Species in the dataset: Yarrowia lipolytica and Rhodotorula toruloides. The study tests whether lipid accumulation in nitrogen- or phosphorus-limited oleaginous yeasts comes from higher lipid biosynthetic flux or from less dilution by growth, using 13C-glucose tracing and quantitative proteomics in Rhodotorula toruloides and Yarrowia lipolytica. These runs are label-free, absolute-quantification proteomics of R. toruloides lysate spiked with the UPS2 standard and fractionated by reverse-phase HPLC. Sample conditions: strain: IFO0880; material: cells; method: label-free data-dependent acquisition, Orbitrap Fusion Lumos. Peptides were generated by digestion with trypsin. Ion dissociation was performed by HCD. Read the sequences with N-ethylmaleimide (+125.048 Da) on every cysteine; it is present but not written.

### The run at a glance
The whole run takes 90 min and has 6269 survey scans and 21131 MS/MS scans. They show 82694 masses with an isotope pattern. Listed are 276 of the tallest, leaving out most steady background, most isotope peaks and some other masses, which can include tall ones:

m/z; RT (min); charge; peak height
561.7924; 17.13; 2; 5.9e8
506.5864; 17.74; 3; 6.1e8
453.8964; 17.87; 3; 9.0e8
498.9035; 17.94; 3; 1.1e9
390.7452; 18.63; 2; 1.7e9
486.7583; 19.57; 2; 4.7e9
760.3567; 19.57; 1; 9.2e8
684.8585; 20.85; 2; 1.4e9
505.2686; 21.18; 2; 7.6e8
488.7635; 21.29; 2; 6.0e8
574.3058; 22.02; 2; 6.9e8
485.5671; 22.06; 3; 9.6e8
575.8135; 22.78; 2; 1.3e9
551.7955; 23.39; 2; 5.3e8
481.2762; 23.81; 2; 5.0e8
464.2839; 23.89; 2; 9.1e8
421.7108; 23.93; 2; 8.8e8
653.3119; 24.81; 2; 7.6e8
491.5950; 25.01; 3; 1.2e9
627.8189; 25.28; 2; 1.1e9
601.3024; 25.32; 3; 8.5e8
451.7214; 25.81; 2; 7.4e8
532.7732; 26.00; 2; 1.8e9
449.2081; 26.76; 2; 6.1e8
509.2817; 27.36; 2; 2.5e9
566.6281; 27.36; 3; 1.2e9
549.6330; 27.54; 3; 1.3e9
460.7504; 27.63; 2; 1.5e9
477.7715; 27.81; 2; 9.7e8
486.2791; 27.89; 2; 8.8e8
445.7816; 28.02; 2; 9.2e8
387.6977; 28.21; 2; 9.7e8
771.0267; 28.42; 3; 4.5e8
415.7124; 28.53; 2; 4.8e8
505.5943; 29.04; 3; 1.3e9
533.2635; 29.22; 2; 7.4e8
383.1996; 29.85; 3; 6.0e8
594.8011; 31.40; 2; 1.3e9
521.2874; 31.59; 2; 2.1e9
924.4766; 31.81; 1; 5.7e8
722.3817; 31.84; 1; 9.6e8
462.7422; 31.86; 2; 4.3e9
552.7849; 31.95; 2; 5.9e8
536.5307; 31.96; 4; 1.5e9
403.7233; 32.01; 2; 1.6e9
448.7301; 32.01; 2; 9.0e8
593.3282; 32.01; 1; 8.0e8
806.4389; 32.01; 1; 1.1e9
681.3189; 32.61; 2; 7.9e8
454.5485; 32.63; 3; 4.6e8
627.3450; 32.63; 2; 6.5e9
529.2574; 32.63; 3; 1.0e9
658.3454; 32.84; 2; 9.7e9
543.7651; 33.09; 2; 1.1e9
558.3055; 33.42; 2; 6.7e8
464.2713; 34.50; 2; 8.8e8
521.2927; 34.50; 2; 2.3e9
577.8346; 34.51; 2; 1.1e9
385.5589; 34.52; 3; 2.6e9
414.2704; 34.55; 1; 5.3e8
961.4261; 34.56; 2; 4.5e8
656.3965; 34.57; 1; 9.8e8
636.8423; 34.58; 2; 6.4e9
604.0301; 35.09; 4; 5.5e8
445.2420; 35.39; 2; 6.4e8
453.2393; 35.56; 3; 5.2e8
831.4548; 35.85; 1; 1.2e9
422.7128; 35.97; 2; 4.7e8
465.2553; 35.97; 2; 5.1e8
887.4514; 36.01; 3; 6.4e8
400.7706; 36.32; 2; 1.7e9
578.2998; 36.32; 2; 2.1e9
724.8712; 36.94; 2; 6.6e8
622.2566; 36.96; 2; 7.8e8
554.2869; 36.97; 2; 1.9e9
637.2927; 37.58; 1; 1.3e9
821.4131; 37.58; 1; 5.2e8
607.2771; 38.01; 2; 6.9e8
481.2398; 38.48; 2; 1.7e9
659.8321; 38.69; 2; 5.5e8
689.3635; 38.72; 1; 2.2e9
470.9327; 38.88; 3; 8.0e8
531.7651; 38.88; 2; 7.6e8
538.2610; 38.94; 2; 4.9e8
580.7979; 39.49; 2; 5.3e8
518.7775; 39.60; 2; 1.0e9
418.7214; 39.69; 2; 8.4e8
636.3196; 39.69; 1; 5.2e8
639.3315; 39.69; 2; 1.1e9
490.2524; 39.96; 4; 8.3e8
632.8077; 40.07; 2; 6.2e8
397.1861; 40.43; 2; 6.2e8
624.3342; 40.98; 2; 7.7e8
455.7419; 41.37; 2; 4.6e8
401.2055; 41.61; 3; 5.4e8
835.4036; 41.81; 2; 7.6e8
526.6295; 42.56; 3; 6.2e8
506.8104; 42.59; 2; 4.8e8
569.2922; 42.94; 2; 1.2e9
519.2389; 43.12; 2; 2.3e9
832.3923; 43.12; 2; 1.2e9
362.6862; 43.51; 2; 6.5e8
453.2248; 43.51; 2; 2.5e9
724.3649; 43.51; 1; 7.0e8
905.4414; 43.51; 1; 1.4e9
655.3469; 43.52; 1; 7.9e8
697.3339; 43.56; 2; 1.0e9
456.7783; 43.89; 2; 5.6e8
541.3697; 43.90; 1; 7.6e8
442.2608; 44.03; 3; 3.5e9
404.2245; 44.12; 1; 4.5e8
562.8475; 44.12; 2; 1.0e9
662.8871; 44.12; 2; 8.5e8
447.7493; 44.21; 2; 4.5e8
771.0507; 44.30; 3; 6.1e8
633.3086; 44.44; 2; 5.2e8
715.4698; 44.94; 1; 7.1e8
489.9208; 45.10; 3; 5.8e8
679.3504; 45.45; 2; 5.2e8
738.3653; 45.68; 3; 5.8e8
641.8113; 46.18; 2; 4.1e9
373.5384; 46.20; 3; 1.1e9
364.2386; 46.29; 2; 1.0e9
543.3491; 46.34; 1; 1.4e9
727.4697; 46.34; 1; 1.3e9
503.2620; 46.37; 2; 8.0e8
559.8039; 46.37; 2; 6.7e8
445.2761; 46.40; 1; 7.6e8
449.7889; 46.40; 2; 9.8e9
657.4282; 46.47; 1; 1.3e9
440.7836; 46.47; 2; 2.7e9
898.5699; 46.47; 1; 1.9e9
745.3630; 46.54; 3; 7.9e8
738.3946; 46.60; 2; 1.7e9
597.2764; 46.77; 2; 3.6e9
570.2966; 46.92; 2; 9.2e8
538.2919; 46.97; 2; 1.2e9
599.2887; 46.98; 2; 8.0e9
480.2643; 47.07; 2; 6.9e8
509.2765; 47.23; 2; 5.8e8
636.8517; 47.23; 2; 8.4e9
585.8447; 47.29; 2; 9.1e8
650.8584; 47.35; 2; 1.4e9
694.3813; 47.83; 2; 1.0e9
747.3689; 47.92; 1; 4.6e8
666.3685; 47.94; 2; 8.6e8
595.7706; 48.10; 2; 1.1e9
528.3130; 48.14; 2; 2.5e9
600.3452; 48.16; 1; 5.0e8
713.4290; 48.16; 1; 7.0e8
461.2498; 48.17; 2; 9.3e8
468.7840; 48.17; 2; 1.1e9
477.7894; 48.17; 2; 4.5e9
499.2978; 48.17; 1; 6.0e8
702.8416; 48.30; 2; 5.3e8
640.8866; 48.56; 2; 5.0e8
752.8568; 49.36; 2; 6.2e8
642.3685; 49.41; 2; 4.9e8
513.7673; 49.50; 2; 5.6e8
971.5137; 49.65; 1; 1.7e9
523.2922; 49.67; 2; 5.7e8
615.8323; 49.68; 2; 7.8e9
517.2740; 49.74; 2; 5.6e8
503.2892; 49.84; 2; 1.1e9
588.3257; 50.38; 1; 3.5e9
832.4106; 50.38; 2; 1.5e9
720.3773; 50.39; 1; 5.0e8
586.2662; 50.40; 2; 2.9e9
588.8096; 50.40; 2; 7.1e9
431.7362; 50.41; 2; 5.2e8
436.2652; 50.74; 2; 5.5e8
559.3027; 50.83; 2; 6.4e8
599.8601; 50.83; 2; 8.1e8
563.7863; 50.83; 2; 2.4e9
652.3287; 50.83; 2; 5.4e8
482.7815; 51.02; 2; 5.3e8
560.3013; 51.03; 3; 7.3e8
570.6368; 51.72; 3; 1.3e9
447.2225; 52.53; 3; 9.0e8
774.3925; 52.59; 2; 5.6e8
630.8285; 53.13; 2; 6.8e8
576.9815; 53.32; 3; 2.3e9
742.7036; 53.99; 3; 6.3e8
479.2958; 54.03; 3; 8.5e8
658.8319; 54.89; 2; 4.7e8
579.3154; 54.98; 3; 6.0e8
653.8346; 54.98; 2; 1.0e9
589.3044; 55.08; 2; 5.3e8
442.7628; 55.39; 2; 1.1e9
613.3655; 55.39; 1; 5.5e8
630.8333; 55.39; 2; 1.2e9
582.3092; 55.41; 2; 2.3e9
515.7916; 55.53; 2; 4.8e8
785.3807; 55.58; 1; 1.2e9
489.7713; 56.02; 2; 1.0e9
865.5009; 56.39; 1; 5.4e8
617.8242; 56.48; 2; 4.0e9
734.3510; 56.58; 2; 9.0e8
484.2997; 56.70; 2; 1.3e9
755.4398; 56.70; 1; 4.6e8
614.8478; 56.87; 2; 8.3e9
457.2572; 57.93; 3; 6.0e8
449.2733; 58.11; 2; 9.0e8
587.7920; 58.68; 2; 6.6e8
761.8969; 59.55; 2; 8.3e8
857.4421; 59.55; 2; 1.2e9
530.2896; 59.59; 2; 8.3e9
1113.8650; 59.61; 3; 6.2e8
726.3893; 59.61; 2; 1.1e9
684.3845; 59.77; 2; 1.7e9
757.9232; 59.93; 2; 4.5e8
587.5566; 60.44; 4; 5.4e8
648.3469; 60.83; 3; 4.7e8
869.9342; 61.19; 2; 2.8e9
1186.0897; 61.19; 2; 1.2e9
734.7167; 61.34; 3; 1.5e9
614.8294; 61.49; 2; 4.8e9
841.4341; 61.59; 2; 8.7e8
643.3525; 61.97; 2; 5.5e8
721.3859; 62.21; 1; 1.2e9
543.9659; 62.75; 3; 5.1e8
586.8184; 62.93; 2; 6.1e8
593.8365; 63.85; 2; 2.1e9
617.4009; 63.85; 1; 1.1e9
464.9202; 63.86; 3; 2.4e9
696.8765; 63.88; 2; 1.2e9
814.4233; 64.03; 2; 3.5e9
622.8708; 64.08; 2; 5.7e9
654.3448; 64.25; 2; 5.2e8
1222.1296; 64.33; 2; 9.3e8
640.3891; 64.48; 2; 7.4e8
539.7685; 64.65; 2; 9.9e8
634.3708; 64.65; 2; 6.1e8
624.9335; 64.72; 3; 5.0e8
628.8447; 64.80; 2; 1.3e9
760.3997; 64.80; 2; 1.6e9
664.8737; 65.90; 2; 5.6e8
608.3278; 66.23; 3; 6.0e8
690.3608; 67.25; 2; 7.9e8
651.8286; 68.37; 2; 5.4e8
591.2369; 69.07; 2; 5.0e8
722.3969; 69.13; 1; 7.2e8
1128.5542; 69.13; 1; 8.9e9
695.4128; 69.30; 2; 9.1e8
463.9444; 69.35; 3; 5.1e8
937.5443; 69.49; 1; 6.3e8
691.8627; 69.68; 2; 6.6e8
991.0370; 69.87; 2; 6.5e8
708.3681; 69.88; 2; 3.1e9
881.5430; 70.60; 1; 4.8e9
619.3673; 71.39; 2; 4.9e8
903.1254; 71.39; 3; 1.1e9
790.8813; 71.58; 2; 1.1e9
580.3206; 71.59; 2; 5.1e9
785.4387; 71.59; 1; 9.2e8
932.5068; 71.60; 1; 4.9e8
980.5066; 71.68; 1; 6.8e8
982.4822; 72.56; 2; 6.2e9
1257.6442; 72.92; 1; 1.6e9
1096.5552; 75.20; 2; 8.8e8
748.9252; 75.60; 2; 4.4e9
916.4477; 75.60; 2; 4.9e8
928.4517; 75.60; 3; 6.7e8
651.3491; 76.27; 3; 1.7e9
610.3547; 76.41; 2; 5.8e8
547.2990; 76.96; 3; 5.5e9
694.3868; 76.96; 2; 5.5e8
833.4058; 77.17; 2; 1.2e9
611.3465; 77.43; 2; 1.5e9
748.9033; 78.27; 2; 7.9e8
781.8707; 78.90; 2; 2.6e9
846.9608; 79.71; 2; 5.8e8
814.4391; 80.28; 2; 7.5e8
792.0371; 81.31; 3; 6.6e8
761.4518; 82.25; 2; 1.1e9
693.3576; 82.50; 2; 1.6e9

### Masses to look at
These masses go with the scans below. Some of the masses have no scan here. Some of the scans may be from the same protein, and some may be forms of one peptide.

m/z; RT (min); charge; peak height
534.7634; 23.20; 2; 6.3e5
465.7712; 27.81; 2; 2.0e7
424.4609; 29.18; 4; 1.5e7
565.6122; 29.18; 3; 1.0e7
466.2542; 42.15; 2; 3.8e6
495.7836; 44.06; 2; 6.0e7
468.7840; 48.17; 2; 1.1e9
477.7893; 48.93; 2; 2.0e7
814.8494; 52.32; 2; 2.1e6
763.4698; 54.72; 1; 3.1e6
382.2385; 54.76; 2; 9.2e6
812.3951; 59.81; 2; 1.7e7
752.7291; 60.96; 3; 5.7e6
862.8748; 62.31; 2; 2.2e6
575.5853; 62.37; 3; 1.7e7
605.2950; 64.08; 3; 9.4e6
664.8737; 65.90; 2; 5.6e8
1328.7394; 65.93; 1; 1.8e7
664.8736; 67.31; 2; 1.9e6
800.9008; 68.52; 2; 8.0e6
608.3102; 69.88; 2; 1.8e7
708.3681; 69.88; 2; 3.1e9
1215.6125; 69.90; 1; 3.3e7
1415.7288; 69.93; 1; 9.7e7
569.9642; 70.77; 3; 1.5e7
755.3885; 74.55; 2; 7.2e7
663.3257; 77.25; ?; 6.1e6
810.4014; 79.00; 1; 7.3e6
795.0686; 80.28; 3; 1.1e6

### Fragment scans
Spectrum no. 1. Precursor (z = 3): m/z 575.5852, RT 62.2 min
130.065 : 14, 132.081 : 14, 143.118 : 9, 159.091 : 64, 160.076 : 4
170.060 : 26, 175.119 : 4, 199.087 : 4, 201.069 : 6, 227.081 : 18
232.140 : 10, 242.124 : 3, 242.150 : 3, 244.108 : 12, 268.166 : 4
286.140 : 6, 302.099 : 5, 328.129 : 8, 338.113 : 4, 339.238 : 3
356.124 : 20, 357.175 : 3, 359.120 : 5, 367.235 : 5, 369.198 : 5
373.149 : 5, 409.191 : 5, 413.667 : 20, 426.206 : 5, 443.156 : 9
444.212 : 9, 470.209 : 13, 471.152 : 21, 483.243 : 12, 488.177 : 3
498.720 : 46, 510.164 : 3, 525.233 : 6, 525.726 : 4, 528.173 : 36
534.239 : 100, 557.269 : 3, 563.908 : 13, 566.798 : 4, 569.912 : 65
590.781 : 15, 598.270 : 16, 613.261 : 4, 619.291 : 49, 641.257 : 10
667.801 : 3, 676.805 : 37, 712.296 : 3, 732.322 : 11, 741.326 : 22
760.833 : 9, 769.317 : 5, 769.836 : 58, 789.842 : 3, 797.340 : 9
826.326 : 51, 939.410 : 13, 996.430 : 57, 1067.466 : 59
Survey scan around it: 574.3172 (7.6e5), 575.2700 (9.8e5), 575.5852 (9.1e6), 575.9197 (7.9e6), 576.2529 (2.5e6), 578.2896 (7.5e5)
Ranking:
  WGEDGIAGLCDNHGR (confidence 99%)
Protein: Uncharacterized protein (AAT19DRAFT_9835, A0A2T0A142)
Fragment matches:
175.12 y1
232.14 y2
369.20 y3
483.24 y4
242.12 y4(2+)
598.27 y5
826.33 y6
413.67 y6(2+)
939.41 y7
470.21 y7(2+)
996.43 y8
498.72 y8(2+)
1067.47 y9
534.24 y9(2+)
590.78 y10(2+)
619.29 y11(2+)
676.81 y12(2+)
741.33 y13(2+)
769.84 y14(2+)
244.11 b2
373.15 b3
488.18 b4
525.23 y9-H2O(2+)
525.73 y9-NH3(2+)
667.80 y12-H2O(2+)
732.32 y13-H2O(2+)
760.83 y14-H2O(2+)
569.91 precursor-NH3(3+)
242.15 GIA internal
286.14 DGI internal
302.10 GED internal
357.18 DGIA internal
359.12 GEDG internal
159.09 immonium W

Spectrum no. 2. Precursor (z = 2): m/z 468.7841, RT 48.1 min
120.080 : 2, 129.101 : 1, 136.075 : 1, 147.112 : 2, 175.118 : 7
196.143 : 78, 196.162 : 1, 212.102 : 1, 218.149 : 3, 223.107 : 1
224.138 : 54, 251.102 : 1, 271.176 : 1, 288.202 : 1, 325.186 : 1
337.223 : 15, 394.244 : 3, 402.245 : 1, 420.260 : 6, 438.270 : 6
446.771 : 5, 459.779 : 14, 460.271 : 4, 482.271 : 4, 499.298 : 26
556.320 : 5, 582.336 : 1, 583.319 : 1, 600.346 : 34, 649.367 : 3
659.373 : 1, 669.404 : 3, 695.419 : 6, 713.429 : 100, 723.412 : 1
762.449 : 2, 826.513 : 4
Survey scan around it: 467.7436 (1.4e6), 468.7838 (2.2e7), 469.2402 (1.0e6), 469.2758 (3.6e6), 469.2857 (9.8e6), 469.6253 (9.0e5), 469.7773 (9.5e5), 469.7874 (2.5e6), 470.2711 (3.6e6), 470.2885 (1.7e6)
Ranking: unidentified

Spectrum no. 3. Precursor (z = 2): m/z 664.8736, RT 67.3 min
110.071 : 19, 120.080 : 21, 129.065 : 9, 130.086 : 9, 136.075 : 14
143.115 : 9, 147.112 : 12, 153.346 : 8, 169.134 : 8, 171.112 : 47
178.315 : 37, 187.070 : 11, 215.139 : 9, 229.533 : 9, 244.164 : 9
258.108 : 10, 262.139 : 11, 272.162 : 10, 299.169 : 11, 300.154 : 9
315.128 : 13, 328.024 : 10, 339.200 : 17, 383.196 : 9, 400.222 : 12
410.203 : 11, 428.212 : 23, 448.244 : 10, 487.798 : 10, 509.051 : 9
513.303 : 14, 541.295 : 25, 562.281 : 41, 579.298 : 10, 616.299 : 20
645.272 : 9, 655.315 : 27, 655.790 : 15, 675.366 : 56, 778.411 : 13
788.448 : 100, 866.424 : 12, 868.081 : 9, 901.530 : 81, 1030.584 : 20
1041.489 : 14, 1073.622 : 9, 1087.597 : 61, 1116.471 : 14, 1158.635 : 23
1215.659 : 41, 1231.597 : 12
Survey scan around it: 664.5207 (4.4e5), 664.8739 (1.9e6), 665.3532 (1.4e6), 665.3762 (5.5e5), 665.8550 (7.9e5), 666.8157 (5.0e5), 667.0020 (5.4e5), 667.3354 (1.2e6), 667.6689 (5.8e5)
Ranking:
  LGAGEILLNSVDK (confidence 99%)
Protein: Imidazole glycerol phosphate synthase hisHF (FGENESH: predicted gene_1.639, A0A0K3C7J2)
Fragment matches:
147.11 y1
262.14 y2
448.24 y4
562.28 y5
675.37 y6
788.45 y7
901.53 y8
1030.58 y9
1087.60 y10
1158.64 y11
1215.66 y12
171.11 b2
299.17 b4
428.21 b5
541.30 b6
130.09 y1-NH3
410.20 b5-H2O
143.12 a2
513.30 a6
129.07 GA internal
187.07 GE internal
258.11 AGE internal
300.15 GEI internal
315.13 GAGE internal

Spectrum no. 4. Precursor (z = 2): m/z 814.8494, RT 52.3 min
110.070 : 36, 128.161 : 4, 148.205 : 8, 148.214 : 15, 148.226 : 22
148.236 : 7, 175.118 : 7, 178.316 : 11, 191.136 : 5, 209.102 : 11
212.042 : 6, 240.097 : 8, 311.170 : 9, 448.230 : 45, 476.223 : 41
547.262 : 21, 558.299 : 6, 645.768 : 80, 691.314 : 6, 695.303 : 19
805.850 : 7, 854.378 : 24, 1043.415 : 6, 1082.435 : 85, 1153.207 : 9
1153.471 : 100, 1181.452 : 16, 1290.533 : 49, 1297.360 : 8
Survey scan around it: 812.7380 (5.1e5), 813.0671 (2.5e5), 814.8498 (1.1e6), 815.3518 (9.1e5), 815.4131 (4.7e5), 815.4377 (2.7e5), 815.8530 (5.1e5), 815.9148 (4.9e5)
Ranking:
  AD(-h2o)AVHACYQDMAAR (confidence 85%)
Protein: 60S ribosomal protein L20 (FGENESH: predicted gene_13.173, A0A061BNJ5)
Fragment matches:
175.12 y1
448.23 y4
691.31 y6
854.38 y7
1082.44 y8
1153.47 y9
1290.53 y10
645.77 y10(2+)
695.30 y11(2+)
240.10 b3
476.22 b5
547.26 b6
209.10 HA internal
110.07 immonium H

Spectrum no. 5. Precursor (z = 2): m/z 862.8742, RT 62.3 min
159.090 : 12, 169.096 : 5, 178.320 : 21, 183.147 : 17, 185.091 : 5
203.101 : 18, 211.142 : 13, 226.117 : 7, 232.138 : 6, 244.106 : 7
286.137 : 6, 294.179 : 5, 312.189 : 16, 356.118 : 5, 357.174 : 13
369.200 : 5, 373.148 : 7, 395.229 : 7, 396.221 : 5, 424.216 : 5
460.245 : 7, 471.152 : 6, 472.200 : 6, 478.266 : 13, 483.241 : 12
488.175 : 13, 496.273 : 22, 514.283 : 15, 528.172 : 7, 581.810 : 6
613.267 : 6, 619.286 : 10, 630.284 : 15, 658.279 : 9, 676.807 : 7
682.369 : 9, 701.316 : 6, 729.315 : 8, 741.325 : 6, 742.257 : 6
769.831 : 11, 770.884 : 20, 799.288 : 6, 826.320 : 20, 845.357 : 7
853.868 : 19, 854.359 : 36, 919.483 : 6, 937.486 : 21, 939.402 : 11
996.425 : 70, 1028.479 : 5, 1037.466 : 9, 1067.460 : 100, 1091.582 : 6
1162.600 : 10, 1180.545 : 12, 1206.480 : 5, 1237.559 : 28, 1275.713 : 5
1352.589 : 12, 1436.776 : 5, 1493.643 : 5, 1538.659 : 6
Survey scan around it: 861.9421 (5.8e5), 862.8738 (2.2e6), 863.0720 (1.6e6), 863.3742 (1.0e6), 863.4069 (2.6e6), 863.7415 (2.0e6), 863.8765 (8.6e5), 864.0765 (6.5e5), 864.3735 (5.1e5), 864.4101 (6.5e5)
The same neutral mass as scan 1, at another charge and at about the same time. Recurring here: that scan's y6, y7, y8, y9, y11(2+), y12(2+), y13(2+) and y14(2+).
Ranking:
  WGEDGIAGLCDNHGR (confidence 99%)
Protein: Uncharacterized protein (AAT19DRAFT_9835, A0A2T0A142)
Fragment matches:
232.14 y2
369.20 y3
483.24 y4
826.32 y6
939.40 y7
996.43 y8
1067.46 y9
1180.55 y10
1237.56 y11
619.29 y11(2+)
1352.59 y12
676.81 y12(2+)
741.33 y13(2+)
1538.66 y14
769.83 y14(2+)
244.11 b2
373.15 b3
488.18 b4
658.28 b6
729.32 b7
630.28 a6
701.32 a7
853.87 precursor-H2O(2+)
854.36 precursor-NH3(2+)
286.14 DGI internal
357.17 DGIA internal
159.09 immonium W

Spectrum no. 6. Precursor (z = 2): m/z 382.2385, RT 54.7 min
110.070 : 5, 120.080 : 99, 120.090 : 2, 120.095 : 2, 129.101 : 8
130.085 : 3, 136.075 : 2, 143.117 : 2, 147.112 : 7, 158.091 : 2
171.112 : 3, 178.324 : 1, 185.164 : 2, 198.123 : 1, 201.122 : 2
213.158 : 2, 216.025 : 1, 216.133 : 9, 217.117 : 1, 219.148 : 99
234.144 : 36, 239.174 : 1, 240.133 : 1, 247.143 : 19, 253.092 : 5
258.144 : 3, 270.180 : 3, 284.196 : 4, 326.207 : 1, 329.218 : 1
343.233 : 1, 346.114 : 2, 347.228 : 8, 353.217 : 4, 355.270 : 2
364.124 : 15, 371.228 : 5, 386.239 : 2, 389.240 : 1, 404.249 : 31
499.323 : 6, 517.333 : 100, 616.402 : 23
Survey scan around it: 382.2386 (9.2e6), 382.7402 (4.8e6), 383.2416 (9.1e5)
Ranking:
  FVLGLSK (confidence 99%)
Protein: GTP cyclohydrolase 1 (RHTO0S_05e09054g, A0A061AUS6)
Fragment matches:
147.11 y1
234.14 y2
347.23 y3
404.25 y4
517.33 y5
616.40 y6
247.14 b2
129.10 y1-H2O
130.09 y1-NH3
216.13 y2-H2O
217.12 y2-NH3
329.22 y3-H2O
386.24 y4-H2O
499.32 y5-H2O
219.15 a2
143.12 LG-CO internal
171.11 LG internal
185.16 VL-CO internal
201.12 LS internal
213.16 VL internal
240.13 GLS-H2O internal
258.14 GLS internal
270.18 VLG internal
284.20 LGL internal
371.23 LGLS internal
120.08 immonium F

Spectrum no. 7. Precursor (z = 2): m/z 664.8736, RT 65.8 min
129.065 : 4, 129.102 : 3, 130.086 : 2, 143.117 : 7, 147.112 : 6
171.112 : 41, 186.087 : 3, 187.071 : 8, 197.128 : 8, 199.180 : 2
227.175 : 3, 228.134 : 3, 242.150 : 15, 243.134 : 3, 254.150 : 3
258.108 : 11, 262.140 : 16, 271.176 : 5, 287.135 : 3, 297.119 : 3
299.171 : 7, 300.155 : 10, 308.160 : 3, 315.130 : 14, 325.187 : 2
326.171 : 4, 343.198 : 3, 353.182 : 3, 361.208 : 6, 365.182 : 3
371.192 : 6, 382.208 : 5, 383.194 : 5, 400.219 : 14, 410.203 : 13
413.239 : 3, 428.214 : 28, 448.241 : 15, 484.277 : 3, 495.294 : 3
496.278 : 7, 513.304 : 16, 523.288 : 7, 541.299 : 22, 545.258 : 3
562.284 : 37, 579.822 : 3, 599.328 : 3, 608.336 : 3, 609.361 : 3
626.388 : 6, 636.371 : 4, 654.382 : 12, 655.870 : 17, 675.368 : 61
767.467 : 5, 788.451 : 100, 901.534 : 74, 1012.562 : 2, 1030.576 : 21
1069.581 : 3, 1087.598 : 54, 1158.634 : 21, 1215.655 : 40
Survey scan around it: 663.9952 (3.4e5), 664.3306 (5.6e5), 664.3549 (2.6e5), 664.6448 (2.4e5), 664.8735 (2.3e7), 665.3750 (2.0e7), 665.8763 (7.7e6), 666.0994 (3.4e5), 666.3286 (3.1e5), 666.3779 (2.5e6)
Same precursor as scan 3, but 2 min earlier. Recurring here: that scan's y5, y6, y7, y8, y9, y10, y11 and y12.
Ranking:
  LGAGEILLNSVDK (confidence 99%)
Protein: Imidazole glycerol phosphate synthase hisHF (FGENESH: predicted gene_1.639, A0A0K3C7J2)
Fragment matches:
147.11 y1
262.14 y2
361.21 y3
448.24 y4
562.28 y5
675.37 y6
788.45 y7
901.53 y8
1030.58 y9
1087.60 y10
1158.63 y11
579.82 y11(2+)
1215.66 y12
608.34 y12(2+)
171.11 b2
242.15 b3
299.17 b4
428.21 b5
541.30 b6
654.38 b7
767.47 b8
129.10 y1-H2O
130.09 y1-NH3
343.20 y3-H2O
545.26 y5-NH3
1012.56 y9-H2O
1069.58 y10-H2O
599.33 y12-H2O(2+)
410.20 b5-H2O
523.29 b6-H2O
636.37 b7-H2O
143.12 a2
271.18 a4
400.22 a5
513.30 a6
626.39 a7
655.87 precursor-H2O(2+)
129.07 GA internal
186.09 GAG internal
187.07 GE internal
199.18 IL-CO internal
227.18 IL internal
228.13 LN internal
243.13 EI internal
258.11 AGE internal
300.16 GEI internal
315.13 GAGE internal
371.19 AGEI internal
413.24 GEIL internal

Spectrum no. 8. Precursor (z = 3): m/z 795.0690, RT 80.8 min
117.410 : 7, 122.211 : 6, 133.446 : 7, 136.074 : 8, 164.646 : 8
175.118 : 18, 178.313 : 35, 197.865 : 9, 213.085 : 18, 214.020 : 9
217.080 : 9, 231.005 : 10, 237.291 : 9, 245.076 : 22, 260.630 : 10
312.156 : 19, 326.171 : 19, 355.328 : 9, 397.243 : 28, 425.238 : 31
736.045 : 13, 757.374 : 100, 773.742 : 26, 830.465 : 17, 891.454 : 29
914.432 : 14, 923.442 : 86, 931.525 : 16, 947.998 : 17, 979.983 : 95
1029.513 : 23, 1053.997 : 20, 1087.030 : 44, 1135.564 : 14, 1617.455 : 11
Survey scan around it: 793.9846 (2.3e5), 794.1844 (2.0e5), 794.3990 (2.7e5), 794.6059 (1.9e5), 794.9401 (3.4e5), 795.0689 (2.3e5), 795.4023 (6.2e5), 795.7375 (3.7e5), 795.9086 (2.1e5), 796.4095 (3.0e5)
Ranking:
  LPDVIGNAIFAEDHEEM(ox)VIVR (confidence 90%)
Protein: GTP cyclohydrolase 1 (RHTO0S_05e09054g, A0A061AUS6)
Fragment matches:
175.12 y1
891.45 y7
923.44 y16(2+)
979.98 y17(2+)
1029.51 y18(2+)
1087.03 y19(2+)
1135.56 y20(2+)
757.37 y20(3+)
326.17 b3
425.24 b4
914.43 y16-H2O(2+)
397.24 a4
213.09 PD internal
217.08 ED-CO internal
245.08 ED internal
312.16 PDV internal

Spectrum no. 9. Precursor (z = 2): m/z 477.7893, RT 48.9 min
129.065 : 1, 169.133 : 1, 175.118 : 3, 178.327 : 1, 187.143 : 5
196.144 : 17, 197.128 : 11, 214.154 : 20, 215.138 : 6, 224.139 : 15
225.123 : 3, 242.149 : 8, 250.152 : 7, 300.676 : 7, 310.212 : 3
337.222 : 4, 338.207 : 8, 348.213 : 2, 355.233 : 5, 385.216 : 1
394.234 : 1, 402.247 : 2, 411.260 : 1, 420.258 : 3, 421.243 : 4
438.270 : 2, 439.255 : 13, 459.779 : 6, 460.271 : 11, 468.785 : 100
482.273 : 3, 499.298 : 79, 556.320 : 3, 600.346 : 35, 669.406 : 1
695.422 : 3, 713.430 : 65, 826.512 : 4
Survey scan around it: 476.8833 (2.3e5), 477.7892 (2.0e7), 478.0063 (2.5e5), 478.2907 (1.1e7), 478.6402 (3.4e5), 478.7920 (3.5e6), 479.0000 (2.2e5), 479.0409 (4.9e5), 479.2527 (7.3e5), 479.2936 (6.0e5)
Ranking:
  QLLTPNLR (confidence 99%)
Protein: 60S ribosomal protein L20 (FGENESH: predicted gene_13.173, A0A061BNJ5)
Fragment matches:
175.12 y1
402.25 y3
499.30 y4
250.15 y4(2+)
600.35 y5
300.68 y5(2+)
713.43 y6
826.51 y7
242.15 b2
355.23 b3
385.22 y3-NH3
482.27 y4-NH3
695.42 y6-H2O
348.21 y6-H2O(2+)
224.14 b2-H2O
225.12 b2-NH3
337.22 b3-H2O
338.21 b3-NH3
438.27 b4-H2O
439.26 b4-NH3
214.15 a2
468.79 precursor-H2O(2+)
187.14 LT-CO internal
197.13 LT-H2O internal
215.14 LT internal

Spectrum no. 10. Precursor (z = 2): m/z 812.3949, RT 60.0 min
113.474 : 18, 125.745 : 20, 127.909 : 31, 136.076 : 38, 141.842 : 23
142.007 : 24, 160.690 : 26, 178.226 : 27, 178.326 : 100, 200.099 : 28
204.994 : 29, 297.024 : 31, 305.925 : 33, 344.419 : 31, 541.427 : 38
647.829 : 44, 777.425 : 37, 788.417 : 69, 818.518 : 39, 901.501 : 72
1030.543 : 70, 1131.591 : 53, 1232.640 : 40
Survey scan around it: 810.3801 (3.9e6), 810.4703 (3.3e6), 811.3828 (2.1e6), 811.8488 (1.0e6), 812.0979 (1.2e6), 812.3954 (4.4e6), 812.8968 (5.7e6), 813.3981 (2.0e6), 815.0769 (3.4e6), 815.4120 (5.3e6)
Ranking:
  YGGNTTEILELEER (confidence 90%)
Protein: Spindle assembly checkpoint component MAD1 (FGENESH: predicted gene_3.412, A0A0K3CC21)
Fragment matches:
788.42 y6
901.50 y7
1030.54 y8
1131.59 y9
1232.64 y10
136.08 immonium Y

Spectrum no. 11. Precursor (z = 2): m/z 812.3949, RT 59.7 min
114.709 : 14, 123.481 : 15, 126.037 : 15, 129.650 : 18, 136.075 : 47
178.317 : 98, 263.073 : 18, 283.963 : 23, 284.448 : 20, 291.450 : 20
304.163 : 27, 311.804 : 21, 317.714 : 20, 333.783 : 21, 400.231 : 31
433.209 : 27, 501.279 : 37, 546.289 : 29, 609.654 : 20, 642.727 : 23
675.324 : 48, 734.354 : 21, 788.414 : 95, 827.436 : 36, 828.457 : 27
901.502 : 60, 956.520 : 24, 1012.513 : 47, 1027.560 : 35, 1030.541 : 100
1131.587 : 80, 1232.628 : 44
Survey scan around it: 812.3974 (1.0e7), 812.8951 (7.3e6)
The same precursor as scan 10 and at about the same time. The peaks in common include that scan's y6, y7, y8, y9 and y10.
Ranking:
  YGGNTTEILELEER (confidence 99%)
Protein: Spindle assembly checkpoint component MAD1 (FGENESH: predicted gene_3.412, A0A0K3CC21)
Fragment matches:
304.16 y2
433.21 y3
546.29 y4
675.32 y5
788.41 y6
901.50 y7
1030.54 y8
1131.59 y9
1232.63 y10
1012.51 y8-H2O
136.08 immonium Y

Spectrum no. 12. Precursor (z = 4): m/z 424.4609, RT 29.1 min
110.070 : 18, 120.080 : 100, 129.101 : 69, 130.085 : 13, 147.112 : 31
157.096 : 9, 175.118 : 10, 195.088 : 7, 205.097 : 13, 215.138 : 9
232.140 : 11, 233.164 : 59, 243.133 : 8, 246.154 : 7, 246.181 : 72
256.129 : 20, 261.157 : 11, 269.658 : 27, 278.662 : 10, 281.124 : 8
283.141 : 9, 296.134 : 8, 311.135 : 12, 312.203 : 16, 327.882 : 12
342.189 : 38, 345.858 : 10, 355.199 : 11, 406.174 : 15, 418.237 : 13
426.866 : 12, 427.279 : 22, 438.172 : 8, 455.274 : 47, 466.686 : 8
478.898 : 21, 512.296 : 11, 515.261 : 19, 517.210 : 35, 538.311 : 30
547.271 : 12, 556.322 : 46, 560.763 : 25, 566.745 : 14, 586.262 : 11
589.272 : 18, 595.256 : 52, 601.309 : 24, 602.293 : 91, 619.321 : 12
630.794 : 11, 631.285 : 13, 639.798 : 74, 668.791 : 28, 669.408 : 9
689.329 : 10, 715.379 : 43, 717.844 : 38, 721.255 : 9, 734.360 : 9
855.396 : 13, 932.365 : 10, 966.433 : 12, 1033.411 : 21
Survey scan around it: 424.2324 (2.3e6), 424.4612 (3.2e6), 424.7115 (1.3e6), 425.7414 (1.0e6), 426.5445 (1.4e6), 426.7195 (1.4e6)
Ranking:
  LFGVTGHQGNHGEDVK (confidence 99%)
Protein: Uncharacterized protein (AAT19DRAFT_9835, A0A2T0A142)
Fragment matches:
147.11 y1
246.18 y2
547.27 y5
855.40 y8
560.76 y10(2+)
589.27 y11(2+)
639.80 y12(2+)
426.87 y12(3+)
689.33 y13(2+)
717.84 y14(2+)
478.90 y14(3+)
261.16 b2
129.10 y1-H2O
130.09 y1-NH3
966.43 y9-NH3
630.79 y12-H2O(2+)
631.29 y12-NH3(2+)
233.16 a2
296.13 TGH internal
438.17 NHGE internal
110.07 immonium H
120.08 immonium F

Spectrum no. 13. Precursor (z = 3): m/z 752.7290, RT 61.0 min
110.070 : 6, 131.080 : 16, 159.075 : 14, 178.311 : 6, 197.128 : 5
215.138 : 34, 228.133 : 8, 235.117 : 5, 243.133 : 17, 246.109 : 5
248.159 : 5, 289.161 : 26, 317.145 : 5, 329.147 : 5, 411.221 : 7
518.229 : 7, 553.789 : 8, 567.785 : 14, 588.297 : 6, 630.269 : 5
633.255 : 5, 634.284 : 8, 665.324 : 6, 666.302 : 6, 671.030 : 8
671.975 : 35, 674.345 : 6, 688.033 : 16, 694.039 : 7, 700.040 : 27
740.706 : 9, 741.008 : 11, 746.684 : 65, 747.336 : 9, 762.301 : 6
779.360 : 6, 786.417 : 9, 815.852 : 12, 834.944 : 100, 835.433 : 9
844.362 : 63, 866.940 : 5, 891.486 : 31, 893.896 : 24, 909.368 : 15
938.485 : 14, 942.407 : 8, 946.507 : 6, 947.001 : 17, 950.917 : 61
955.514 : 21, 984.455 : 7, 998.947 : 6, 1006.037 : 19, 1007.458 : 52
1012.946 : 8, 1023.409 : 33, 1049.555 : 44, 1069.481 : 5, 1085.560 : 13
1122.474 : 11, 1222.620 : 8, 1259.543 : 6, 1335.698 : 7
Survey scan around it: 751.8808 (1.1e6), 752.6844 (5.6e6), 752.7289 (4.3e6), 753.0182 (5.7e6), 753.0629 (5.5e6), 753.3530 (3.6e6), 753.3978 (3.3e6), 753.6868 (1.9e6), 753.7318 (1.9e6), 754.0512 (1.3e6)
Ranking:
  SASTQLPHVLHFSAQQLYTK (confidence 99%)
Protein: BY PROTMAP: gi|472584877|gb|EMS22452.1| dTDP-4-dehydrorhamnose reductase [Rhodosporidium toruloides NP11] gi|647400988|emb|CDR46904.1| RHTO0S13e03136g1_1 [Rhodosporidium toruloides] (FGENESH: predicted gene_18.22, A0A0K3CSJ7)
Fragment matches:
248.16 y2
411.22 y3
938.49 y8
1085.56 y9
1222.62 y10
1335.70 y11
786.42 y13(2+)
834.94 y14(2+)
891.49 y15(2+)
955.51 y16(2+)
1006.04 y17(2+)
671.03 y17(3+)
1049.56 y18(2+)
700.04 y18(3+)
159.08 b2
246.11 b3
588.30 b6
866.94 b16(2+)
946.51 y16-H2O(2+)
947.00 y16-NH3(2+)
329.15 b4-H2O
131.08 a2
317.15 STQ internal
110.07 immonium H

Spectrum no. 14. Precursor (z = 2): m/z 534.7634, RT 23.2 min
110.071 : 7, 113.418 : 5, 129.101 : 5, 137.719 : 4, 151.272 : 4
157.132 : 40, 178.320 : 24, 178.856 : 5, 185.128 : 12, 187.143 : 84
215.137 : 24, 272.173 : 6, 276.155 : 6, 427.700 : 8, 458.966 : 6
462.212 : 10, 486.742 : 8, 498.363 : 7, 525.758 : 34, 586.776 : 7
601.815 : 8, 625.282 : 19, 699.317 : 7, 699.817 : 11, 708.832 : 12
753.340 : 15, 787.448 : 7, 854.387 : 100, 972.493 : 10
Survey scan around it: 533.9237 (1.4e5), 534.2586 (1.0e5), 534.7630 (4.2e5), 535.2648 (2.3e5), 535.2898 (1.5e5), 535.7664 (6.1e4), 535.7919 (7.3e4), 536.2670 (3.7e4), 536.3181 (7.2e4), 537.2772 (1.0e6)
Ranking:
  TLTQYGEEK (confidence 99%)
Protein: Imidazole glycerol phosphate synthase hisHF (FGENESH: predicted gene_1.639, A0A0K3C7J2)
Fragment matches:
276.16 y2
625.28 y5
753.34 y6
854.39 y7
427.70 y7(2+)
215.14 b2
129.10 y1-H2O
187.14 a2
525.76 precursor-H2O(2+)

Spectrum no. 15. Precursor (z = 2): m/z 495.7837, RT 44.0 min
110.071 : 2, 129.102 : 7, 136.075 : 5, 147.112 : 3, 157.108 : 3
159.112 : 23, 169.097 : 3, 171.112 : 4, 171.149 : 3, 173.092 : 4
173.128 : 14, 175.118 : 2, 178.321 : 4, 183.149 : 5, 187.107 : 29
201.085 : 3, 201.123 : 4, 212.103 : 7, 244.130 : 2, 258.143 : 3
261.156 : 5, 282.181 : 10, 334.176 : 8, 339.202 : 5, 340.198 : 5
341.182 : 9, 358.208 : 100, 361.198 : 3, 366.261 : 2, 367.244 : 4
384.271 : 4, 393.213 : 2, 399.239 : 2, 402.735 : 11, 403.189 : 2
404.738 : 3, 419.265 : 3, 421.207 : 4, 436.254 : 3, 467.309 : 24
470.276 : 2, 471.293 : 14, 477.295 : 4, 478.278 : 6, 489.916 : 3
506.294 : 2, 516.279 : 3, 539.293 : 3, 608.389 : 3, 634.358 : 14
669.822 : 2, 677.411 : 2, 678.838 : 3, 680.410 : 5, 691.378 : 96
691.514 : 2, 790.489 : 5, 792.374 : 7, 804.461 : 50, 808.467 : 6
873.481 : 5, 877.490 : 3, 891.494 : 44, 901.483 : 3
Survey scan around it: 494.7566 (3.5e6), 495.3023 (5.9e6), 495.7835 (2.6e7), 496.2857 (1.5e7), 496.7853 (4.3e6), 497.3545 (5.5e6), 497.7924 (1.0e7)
Ranking:
  VSIGYIPNK (confidence 99%)
Protein: GTP cyclohydrolase 1 (RHTO0S_05e09054g, A0A061AUS6)
Fragment matches:
147.11 y1
261.16 y2
358.21 y3
471.29 y4
634.36 y5
691.38 y6
804.46 y7
402.74 y7(2+)
891.49 y8
187.11 b2
129.10 y1-H2O
244.13 y2-NH3
340.20 y3-H2O
341.18 y3-NH3
873.48 y8-H2O
169.10 b2-H2O
282.18 b3-H2O
339.20 b4-H2O
159.11 a2
171.11 IG internal
173.13 SI-CO internal
201.12 SI internal
212.10 PN internal
258.14 SIG internal
334.18 IGY internal
421.21 SIGY internal
136.08 immonium Y

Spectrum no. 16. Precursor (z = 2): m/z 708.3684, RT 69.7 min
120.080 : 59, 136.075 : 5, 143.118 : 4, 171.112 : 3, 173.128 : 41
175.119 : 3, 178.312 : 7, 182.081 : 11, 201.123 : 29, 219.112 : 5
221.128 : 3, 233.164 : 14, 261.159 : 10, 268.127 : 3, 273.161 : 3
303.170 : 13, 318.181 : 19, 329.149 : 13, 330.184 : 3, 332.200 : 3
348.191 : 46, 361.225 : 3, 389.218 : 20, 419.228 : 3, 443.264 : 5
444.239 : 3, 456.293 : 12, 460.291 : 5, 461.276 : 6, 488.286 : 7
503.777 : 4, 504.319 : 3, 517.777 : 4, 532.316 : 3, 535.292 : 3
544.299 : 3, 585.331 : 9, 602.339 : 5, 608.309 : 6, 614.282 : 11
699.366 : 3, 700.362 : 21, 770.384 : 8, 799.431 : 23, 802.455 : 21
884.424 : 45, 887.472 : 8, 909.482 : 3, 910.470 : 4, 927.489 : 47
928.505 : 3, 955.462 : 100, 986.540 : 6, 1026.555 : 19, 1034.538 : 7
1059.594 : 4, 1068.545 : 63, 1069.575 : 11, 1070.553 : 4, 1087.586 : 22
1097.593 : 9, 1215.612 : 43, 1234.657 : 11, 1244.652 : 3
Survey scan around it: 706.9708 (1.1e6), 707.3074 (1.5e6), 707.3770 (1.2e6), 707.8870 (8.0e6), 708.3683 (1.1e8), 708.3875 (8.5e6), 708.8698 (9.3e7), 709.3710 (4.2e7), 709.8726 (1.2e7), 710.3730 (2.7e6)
Ranking:
  SLFLANRPSTFY (confidence 99%)
Protein: 60S ribosomal protein L20 (FGENESH: predicted gene_13.173, A0A061BNJ5)
Fragment matches:
182.08 y1
329.15 y2
614.28 y5
770.38 y6
884.42 y7
955.46 y8
1068.55 y9
1215.61 y10
608.31 y10(2+)
201.12 b2
348.19 b3
461.28 b4
532.32 b5
802.46 b7
986.54 b9
1087.59 b10
544.30 b10(2+)
1234.66 b11
330.18 b3-H2O
443.26 b4-H2O
1069.58 b10-H2O
1070.55 b10-NH3
535.29 b10-H2O(2+)
173.13 a2
504.32 a5
1059.59 a10
699.37 precursor-H2O(2+)
233.16 LF-CO internal
261.16 LF internal
120.08 immonium F
136.08 immonium Y

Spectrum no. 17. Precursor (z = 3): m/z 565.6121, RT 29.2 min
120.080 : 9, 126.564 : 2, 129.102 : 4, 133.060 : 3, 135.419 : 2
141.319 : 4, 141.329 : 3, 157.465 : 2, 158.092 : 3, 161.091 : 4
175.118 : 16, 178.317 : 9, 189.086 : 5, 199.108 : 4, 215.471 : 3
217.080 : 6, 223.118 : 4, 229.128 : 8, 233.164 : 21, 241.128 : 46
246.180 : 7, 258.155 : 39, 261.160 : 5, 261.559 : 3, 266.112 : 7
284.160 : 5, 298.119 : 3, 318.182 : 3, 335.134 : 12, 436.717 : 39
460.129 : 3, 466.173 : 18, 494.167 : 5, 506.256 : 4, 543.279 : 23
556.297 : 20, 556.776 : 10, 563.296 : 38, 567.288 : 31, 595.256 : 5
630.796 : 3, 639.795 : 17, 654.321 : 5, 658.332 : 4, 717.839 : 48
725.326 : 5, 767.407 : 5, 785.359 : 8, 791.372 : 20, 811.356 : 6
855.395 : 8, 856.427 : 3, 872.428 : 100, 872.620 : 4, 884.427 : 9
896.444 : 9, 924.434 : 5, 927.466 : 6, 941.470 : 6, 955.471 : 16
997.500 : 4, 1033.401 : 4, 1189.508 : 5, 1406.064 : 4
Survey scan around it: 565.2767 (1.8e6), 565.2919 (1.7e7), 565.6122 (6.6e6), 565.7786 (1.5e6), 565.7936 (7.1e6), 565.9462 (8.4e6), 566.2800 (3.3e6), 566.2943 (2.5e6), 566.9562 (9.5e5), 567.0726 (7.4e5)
The same neutral mass as scan 12, at another charge and at about the same time. Recurring here: that scan's b2, y2, y8, y12(2+) and y14(2+).
Ranking:
  LFGVTGHQGNHGEDVK (confidence 90%)
Protein: Uncharacterized protein (AAT19DRAFT_9835, A0A2T0A142)
Fragment matches:
246.18 y2
855.40 y8
639.80 y12(2+)
717.84 y14(2+)
791.37 y15(2+)
261.16 b2
318.18 b3
506.26 b10(2+)
725.33 b14(2+)
129.10 y1-H2O
630.80 y12-H2O(2+)
233.16 a2
120.08 immonium F

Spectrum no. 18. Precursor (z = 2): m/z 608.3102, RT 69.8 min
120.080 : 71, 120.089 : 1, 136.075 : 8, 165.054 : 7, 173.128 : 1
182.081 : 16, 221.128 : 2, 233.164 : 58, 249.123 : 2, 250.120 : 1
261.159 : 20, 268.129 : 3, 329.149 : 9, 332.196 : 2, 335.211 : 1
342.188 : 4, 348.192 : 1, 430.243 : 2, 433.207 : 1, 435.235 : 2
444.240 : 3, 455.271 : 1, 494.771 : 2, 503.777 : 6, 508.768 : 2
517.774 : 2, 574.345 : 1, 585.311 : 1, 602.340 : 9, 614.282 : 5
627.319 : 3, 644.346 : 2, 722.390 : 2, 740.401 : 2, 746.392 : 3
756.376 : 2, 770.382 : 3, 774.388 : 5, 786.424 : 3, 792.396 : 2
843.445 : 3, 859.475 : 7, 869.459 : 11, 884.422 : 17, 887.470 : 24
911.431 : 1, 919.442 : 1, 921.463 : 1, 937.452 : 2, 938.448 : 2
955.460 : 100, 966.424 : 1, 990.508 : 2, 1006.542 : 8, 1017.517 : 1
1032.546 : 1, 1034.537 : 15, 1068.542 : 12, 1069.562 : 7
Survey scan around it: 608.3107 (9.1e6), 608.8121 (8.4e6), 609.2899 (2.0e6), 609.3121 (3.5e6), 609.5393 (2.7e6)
Against scan 16, this peptide measures about 200.12 Da lighter. The two peak together, so the shorter may have broken off the longer in the ion source. Shared peaks include scan 16's y1, y2, y5, y6, y7, y8 and y9. Moved by the same mass: that scan's b4 to 261.16 (b2 here), b5 to 332.20 (b3 here), b7 to 602.34 (b5 here), b9 to 786.42 (b7 here), b10 to 887.47 (b8 here).
Ranking:
  FLANRPSTFY (confidence 99%)
Protein: 60S ribosomal protein L20 (FGENESH: predicted gene_13.173, A0A061BNJ5)
Fragment matches:
182.08 y1
329.15 y2
614.28 y5
770.38 y6
884.42 y7
955.46 y8
1068.54 y9
261.16 b2
332.20 b3
602.34 b5
786.42 b7
887.47 b8
444.24 b8(2+)
1034.54 b9
517.77 b9(2+)
937.45 y8-H2O
585.31 b5-NH3
869.46 b8-H2O
435.24 b8-H2O(2+)
1017.52 b9-NH3
508.77 b9-H2O(2+)
233.16 a2
574.35 a5
859.48 a8
1006.54 a9
221.13 TF-CO internal
249.12 TF internal
342.19 ANR internal
433.21 PSTF internal
455.27 LANR internal
120.08 immonium F
136.08 immonium Y

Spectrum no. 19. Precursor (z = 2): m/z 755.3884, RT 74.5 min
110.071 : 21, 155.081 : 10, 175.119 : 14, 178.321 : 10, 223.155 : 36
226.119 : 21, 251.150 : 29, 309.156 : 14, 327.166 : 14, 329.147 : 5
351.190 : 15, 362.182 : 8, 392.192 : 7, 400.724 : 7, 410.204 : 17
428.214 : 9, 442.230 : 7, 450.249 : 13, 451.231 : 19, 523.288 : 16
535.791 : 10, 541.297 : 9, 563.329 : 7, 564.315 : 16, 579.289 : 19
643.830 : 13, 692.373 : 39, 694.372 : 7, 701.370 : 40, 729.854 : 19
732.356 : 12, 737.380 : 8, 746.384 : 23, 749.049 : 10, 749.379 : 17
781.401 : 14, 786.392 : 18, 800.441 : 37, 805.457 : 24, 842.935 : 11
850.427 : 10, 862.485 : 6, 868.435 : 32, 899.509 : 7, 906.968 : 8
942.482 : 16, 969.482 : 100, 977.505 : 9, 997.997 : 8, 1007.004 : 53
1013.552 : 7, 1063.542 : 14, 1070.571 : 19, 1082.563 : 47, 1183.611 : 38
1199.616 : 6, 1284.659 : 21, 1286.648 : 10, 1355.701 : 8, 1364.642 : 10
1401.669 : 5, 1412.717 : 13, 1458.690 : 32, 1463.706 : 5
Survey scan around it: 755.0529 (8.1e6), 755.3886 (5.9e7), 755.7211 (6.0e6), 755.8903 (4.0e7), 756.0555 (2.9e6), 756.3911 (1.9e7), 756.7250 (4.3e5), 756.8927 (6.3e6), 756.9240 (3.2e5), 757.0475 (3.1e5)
Ranking:
  PGATTITSSMLGAFR (confidence 99%)
Protein: GTP cyclohydrolase 1 (RHTO0S_05e09054g, A0A061AUS6)
Fragment matches:
175.12 y1
450.25 y4
563.33 y5
694.37 y6
781.40 y7
868.44 y8
969.48 y9
1082.56 y10
1183.61 y11
1284.66 y12
1355.70 y13
1412.72 y14
155.08 b2
226.12 b3
327.17 b4
428.21 b5
541.30 b6
850.43 y8-H2O
309.16 b4-H2O
410.20 b5-H2O
523.29 b6-H2O
746.38 precursor-H2O(2+)

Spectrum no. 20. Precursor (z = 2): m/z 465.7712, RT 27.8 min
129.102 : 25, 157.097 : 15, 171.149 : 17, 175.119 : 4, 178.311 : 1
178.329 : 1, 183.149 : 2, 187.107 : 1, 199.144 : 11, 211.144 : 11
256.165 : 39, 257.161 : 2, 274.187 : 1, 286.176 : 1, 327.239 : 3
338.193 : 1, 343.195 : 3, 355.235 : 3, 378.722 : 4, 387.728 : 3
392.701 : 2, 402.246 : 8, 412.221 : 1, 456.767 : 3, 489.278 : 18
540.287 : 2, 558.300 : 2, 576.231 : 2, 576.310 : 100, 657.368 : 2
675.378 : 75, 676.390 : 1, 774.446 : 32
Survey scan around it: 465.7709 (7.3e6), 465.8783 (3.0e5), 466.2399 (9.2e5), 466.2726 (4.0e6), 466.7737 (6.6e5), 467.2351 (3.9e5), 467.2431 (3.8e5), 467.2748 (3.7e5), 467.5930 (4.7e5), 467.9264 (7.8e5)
Ranking:
  GVVVSSGAVR (confidence 99%)
Protein: BY PROTMAP: gi|472584252|gb|EMS21858.1| RNase P subunit p30 family protein [Rhodosporidium toruloides NP11] gi|647394423|emb|CDR35652.1| RHTO0S01e04104g1_1 [Rhodosporidium toruloides] (FGENESH: predicted gene_10.175, A0A0K3CLA7)
Fragment matches:
175.12 y1
274.19 y2
402.25 y4
489.28 y5
576.31 y6
675.38 y7
338.19 y7(2+)
774.45 y8
387.73 y8(2+)
157.10 b2
256.17 b3
355.24 b4
257.16 y2-NH3
558.30 y6-H2O
378.72 y8-H2O(2+)
129.10 a2
327.24 a4
456.77 precursor-H2O(2+)
171.15 VV-CO internal
187.11 VS internal
199.14 VV internal
286.18 VVS internal

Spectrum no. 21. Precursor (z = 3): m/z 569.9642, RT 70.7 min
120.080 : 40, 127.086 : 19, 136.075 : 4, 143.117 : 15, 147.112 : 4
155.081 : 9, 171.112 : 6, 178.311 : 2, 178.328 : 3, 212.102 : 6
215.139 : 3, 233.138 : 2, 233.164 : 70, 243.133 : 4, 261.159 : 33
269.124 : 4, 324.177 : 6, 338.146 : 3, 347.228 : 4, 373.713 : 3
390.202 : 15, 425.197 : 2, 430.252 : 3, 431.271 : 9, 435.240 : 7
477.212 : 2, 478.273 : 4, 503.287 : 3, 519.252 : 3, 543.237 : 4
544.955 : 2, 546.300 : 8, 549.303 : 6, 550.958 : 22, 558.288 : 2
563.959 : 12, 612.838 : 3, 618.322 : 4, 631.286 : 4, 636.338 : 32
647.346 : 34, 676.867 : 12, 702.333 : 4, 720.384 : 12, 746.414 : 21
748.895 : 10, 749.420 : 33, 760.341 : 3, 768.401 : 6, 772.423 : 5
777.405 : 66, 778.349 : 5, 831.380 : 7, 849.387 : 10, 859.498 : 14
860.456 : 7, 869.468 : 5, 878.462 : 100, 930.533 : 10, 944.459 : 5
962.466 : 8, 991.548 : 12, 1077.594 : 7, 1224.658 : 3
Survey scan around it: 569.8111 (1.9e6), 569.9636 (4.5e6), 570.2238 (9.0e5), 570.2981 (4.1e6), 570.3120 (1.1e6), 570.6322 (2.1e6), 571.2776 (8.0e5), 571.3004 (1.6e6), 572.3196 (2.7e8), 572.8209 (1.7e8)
Ranking:
  GPGGSGAFFALVTDAGRK (confidence 99%)
Protein: RHTO0S01e03752g1_1 (RHTO0S_01e03752g, A0A061AER3)
Fragment matches:
147.11 y1
431.27 y4
546.30 y5
647.35 y6
324.18 y6(2+)
746.41 y7
373.71 y7(2+)
859.50 y8
430.25 y8(2+)
930.53 y9
1077.59 y10
612.84 y11(2+)
676.87 y13(2+)
720.38 y14(2+)
748.90 y15(2+)
777.41 y16(2+)
550.96 y17(3+)
155.08 b2
212.10 b3
269.12 b4
631.29 b8
778.35 b9
849.39 b10
962.47 b11
768.40 y16-H2O(2+)
338.15 b5-H2O
760.34 b9-H2O
831.38 b10-H2O
944.46 b11-H2O
127.09 a2
563.96 precursor-H2O(3+)
120.08 immonium F

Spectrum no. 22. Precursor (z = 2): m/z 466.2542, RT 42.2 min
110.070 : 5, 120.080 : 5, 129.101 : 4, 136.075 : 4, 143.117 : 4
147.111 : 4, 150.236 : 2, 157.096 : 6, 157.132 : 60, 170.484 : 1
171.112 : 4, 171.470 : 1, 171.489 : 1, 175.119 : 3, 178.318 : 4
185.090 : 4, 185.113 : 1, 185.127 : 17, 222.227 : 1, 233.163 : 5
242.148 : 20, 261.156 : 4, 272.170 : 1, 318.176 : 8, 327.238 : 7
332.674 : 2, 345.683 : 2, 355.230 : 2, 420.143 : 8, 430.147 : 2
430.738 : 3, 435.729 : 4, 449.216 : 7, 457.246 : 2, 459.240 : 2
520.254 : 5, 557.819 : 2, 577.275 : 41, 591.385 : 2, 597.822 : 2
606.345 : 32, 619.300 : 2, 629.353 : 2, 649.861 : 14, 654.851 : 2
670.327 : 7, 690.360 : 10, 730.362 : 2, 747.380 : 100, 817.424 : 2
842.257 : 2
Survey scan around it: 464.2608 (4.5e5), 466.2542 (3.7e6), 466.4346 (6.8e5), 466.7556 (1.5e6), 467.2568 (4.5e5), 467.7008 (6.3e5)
Ranking:
  ALGLGAMGNK (confidence 99%)
Protein: Protein similar to CwfJ C-terminus 1-domain containing protein (AAT19DRAFT_15416, A0A2T0A774)
Fragment matches:
147.11 y1
261.16 y2
318.18 y3
449.22 y4
520.25 y5
577.28 y6
690.36 y7
345.68 y7(2+)
747.38 y8
430.74 y9(2+)
185.13 b2
242.15 b3
355.23 b4
129.10 y1-H2O
730.36 y8-NH3
157.13 a2
327.24 a4
457.25 precursor-H2O(2+)
143.12 LG-CO internal
171.11 LG internal

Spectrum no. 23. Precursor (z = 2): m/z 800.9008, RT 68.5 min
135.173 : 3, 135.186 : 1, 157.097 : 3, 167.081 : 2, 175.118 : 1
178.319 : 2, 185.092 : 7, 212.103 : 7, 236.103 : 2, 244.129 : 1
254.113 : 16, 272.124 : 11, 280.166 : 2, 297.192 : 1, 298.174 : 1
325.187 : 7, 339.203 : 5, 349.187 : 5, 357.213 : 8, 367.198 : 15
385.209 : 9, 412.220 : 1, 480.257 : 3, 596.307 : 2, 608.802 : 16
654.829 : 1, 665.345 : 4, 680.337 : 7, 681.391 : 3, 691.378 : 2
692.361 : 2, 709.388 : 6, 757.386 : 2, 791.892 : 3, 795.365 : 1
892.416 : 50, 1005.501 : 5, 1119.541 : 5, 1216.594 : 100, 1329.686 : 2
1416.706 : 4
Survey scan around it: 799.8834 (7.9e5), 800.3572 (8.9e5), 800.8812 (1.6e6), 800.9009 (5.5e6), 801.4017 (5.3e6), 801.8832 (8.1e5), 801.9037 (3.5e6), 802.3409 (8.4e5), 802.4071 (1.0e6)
Ranking:
  SPSLPNIPDAESFAR (confidence 99%)
Protein: Uncharacterized protein (AAT19DRAFT_9835, A0A2T0A142)
Fragment matches:
175.12 y1
480.26 y4
680.34 y6
795.37 y7
892.42 y8
1005.50 y9
1119.54 y10
1216.59 y11
608.80 y11(2+)
1329.69 y12
665.35 y12(2+)
1416.71 y13
757.39 y14(2+)
185.09 b2
272.12 b3
385.21 b4
596.31 b6
709.39 b7
167.08 b2-H2O
254.11 b3-H2O
367.20 b4-H2O
691.38 b7-H2O
692.36 b7-NH3
157.10 a2
244.13 a3
357.21 a4
681.39 a7
791.89 precursor-H2O(2+)
212.10 PN internal
280.17 PSL-H2O internal
298.17 PSL internal
325.19 LPN internal
412.22 SLPN internal

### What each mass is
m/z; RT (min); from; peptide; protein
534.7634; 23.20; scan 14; TLTQYGEEK; Imidazole glycerol phosphate synthase hisHF (A0A0K3C7J2)
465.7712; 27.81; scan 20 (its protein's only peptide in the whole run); GVVVSSGAVR; BY PROTMAP: gi|472584252|gb|EMS21858.1| RNase P subunit p30 family protein [Rhodosporidium toruloides NP11] gi|647394423|emb|CDR35652.1| RHTO0S01e04104g1_1 [Rhodosporidium toruloides] (A0A0K3CLA7) (rests on one peptide)
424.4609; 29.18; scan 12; LFGVTGHQGNHGEDVK; Uncharacterized protein (A0A2T0A142)
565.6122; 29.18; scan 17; LFGVTGHQGNHGEDVK; Uncharacterized protein (A0A2T0A142)
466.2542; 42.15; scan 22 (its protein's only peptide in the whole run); ALGLGAMGNK; Protein similar to CwfJ C-terminus 1-domain containing protein (A0A2T0A774) (rests on one peptide)
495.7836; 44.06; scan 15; VSIGYIPNK; GTP cyclohydrolase 1 (A0A061AUS6)
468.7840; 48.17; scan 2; not assigned; -
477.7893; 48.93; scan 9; QLLTPNLR; 60S ribosomal protein L20 (A0A061BNJ5)
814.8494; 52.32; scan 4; AD(-h2o)AVHACYQDMAAR; 60S ribosomal protein L20 (A0A061BNJ5)
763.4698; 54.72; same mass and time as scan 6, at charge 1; FVLGLSK; GTP cyclohydrolase 1 (A0A061AUS6)
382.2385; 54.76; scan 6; FVLGLSK; GTP cyclohydrolase 1 (A0A061AUS6)
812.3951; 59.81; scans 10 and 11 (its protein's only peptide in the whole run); YGGNTTEILELEER; Spindle assembly checkpoint component MAD1 (A0A0K3CC21) (rests on one peptide)
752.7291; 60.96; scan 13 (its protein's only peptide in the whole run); SASTQLPHVLHFSAQQLYTK; BY PROTMAP: gi|472584877|gb|EMS22452.1| dTDP-4-dehydrorhamnose reductase [Rhodosporidium toruloides NP11] gi|647400988|emb|CDR46904.1| RHTO0S13e03136g1_1 [Rhodosporidium toruloides] (A0A0K3CSJ7) (rests on one peptide)
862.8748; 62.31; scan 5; WGEDGIAGLCDNHGR; Uncharacterized protein (A0A2T0A142)
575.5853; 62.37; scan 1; WGEDGIAGLCDNHGR; Uncharacterized protein (A0A2T0A142)
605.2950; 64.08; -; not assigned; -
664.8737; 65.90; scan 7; LGAGEILLNSVDK; Imidazole glycerol phosphate synthase hisHF (A0A0K3C7J2)
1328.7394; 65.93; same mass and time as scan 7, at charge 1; LGAGEILLNSVDK; Imidazole glycerol phosphate synthase hisHF (A0A0K3C7J2)
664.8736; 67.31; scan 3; LGAGEILLNSVDK; Imidazole glycerol phosphate synthase hisHF (A0A0K3C7J2)
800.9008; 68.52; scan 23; SPSLPNIPDAESFAR; Uncharacterized protein (A0A2T0A142)
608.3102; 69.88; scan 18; FLANRPSTFY; 60S ribosomal protein L20 (A0A061BNJ5)
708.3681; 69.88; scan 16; SLFLANRPSTFY; 60S ribosomal protein L20 (A0A061BNJ5)
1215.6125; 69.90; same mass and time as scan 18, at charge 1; FLANRPSTFY; 60S ribosomal protein L20 (A0A061BNJ5)
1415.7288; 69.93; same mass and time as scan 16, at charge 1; SLFLANRPSTFY; 60S ribosomal protein L20 (A0A061BNJ5)
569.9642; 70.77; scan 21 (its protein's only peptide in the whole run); GPGGSGAFFALVTDAGRK; RHTO0S01e03752g1_1 (A0A061AER3) (rests on one peptide)
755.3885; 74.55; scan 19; PGATTITSSMLGAFR; GTP cyclohydrolase 1 (A0A061AUS6)
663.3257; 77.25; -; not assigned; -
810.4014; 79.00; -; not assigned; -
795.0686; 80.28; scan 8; LPDVIGNAIFAEDHEEM(ox)VIVR; GTP cyclohydrolase 1 (A0A061AUS6)

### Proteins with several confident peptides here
- Scans 1, 5, 12, 17 and 23: 3 peptides of Uncharacterized protein (AAT19DRAFT_9835, A0A2T0A142). These scans cover residues 184-198, 328-342 and 361-376 of its 1269 residues.
- Scans 3, 7 and 14: 2 peptides of Imidazole glycerol phosphate synthase hisHF (FGENESH: predicted gene_1.639, A0A0K3C7J2). These scans cover residues 167-175 and 531-543 of its 620 residues.
- Scans 4, 9, 16 and 18: 4 peptides of 60S ribosomal protein L20 (FGENESH: predicted gene_13.173, A0A061BNJ5). These scans cover residues 100-113, 142-149 and 161-172 of its 172 residues.
- Scans 6, 8, 15 and 19: 4 peptides of GTP cyclohydrolase 1 (RHTO0S_05e09054g, A0A061AUS6). These scans cover residues 181-201, 220-235 and 289-303 of its 321 residues.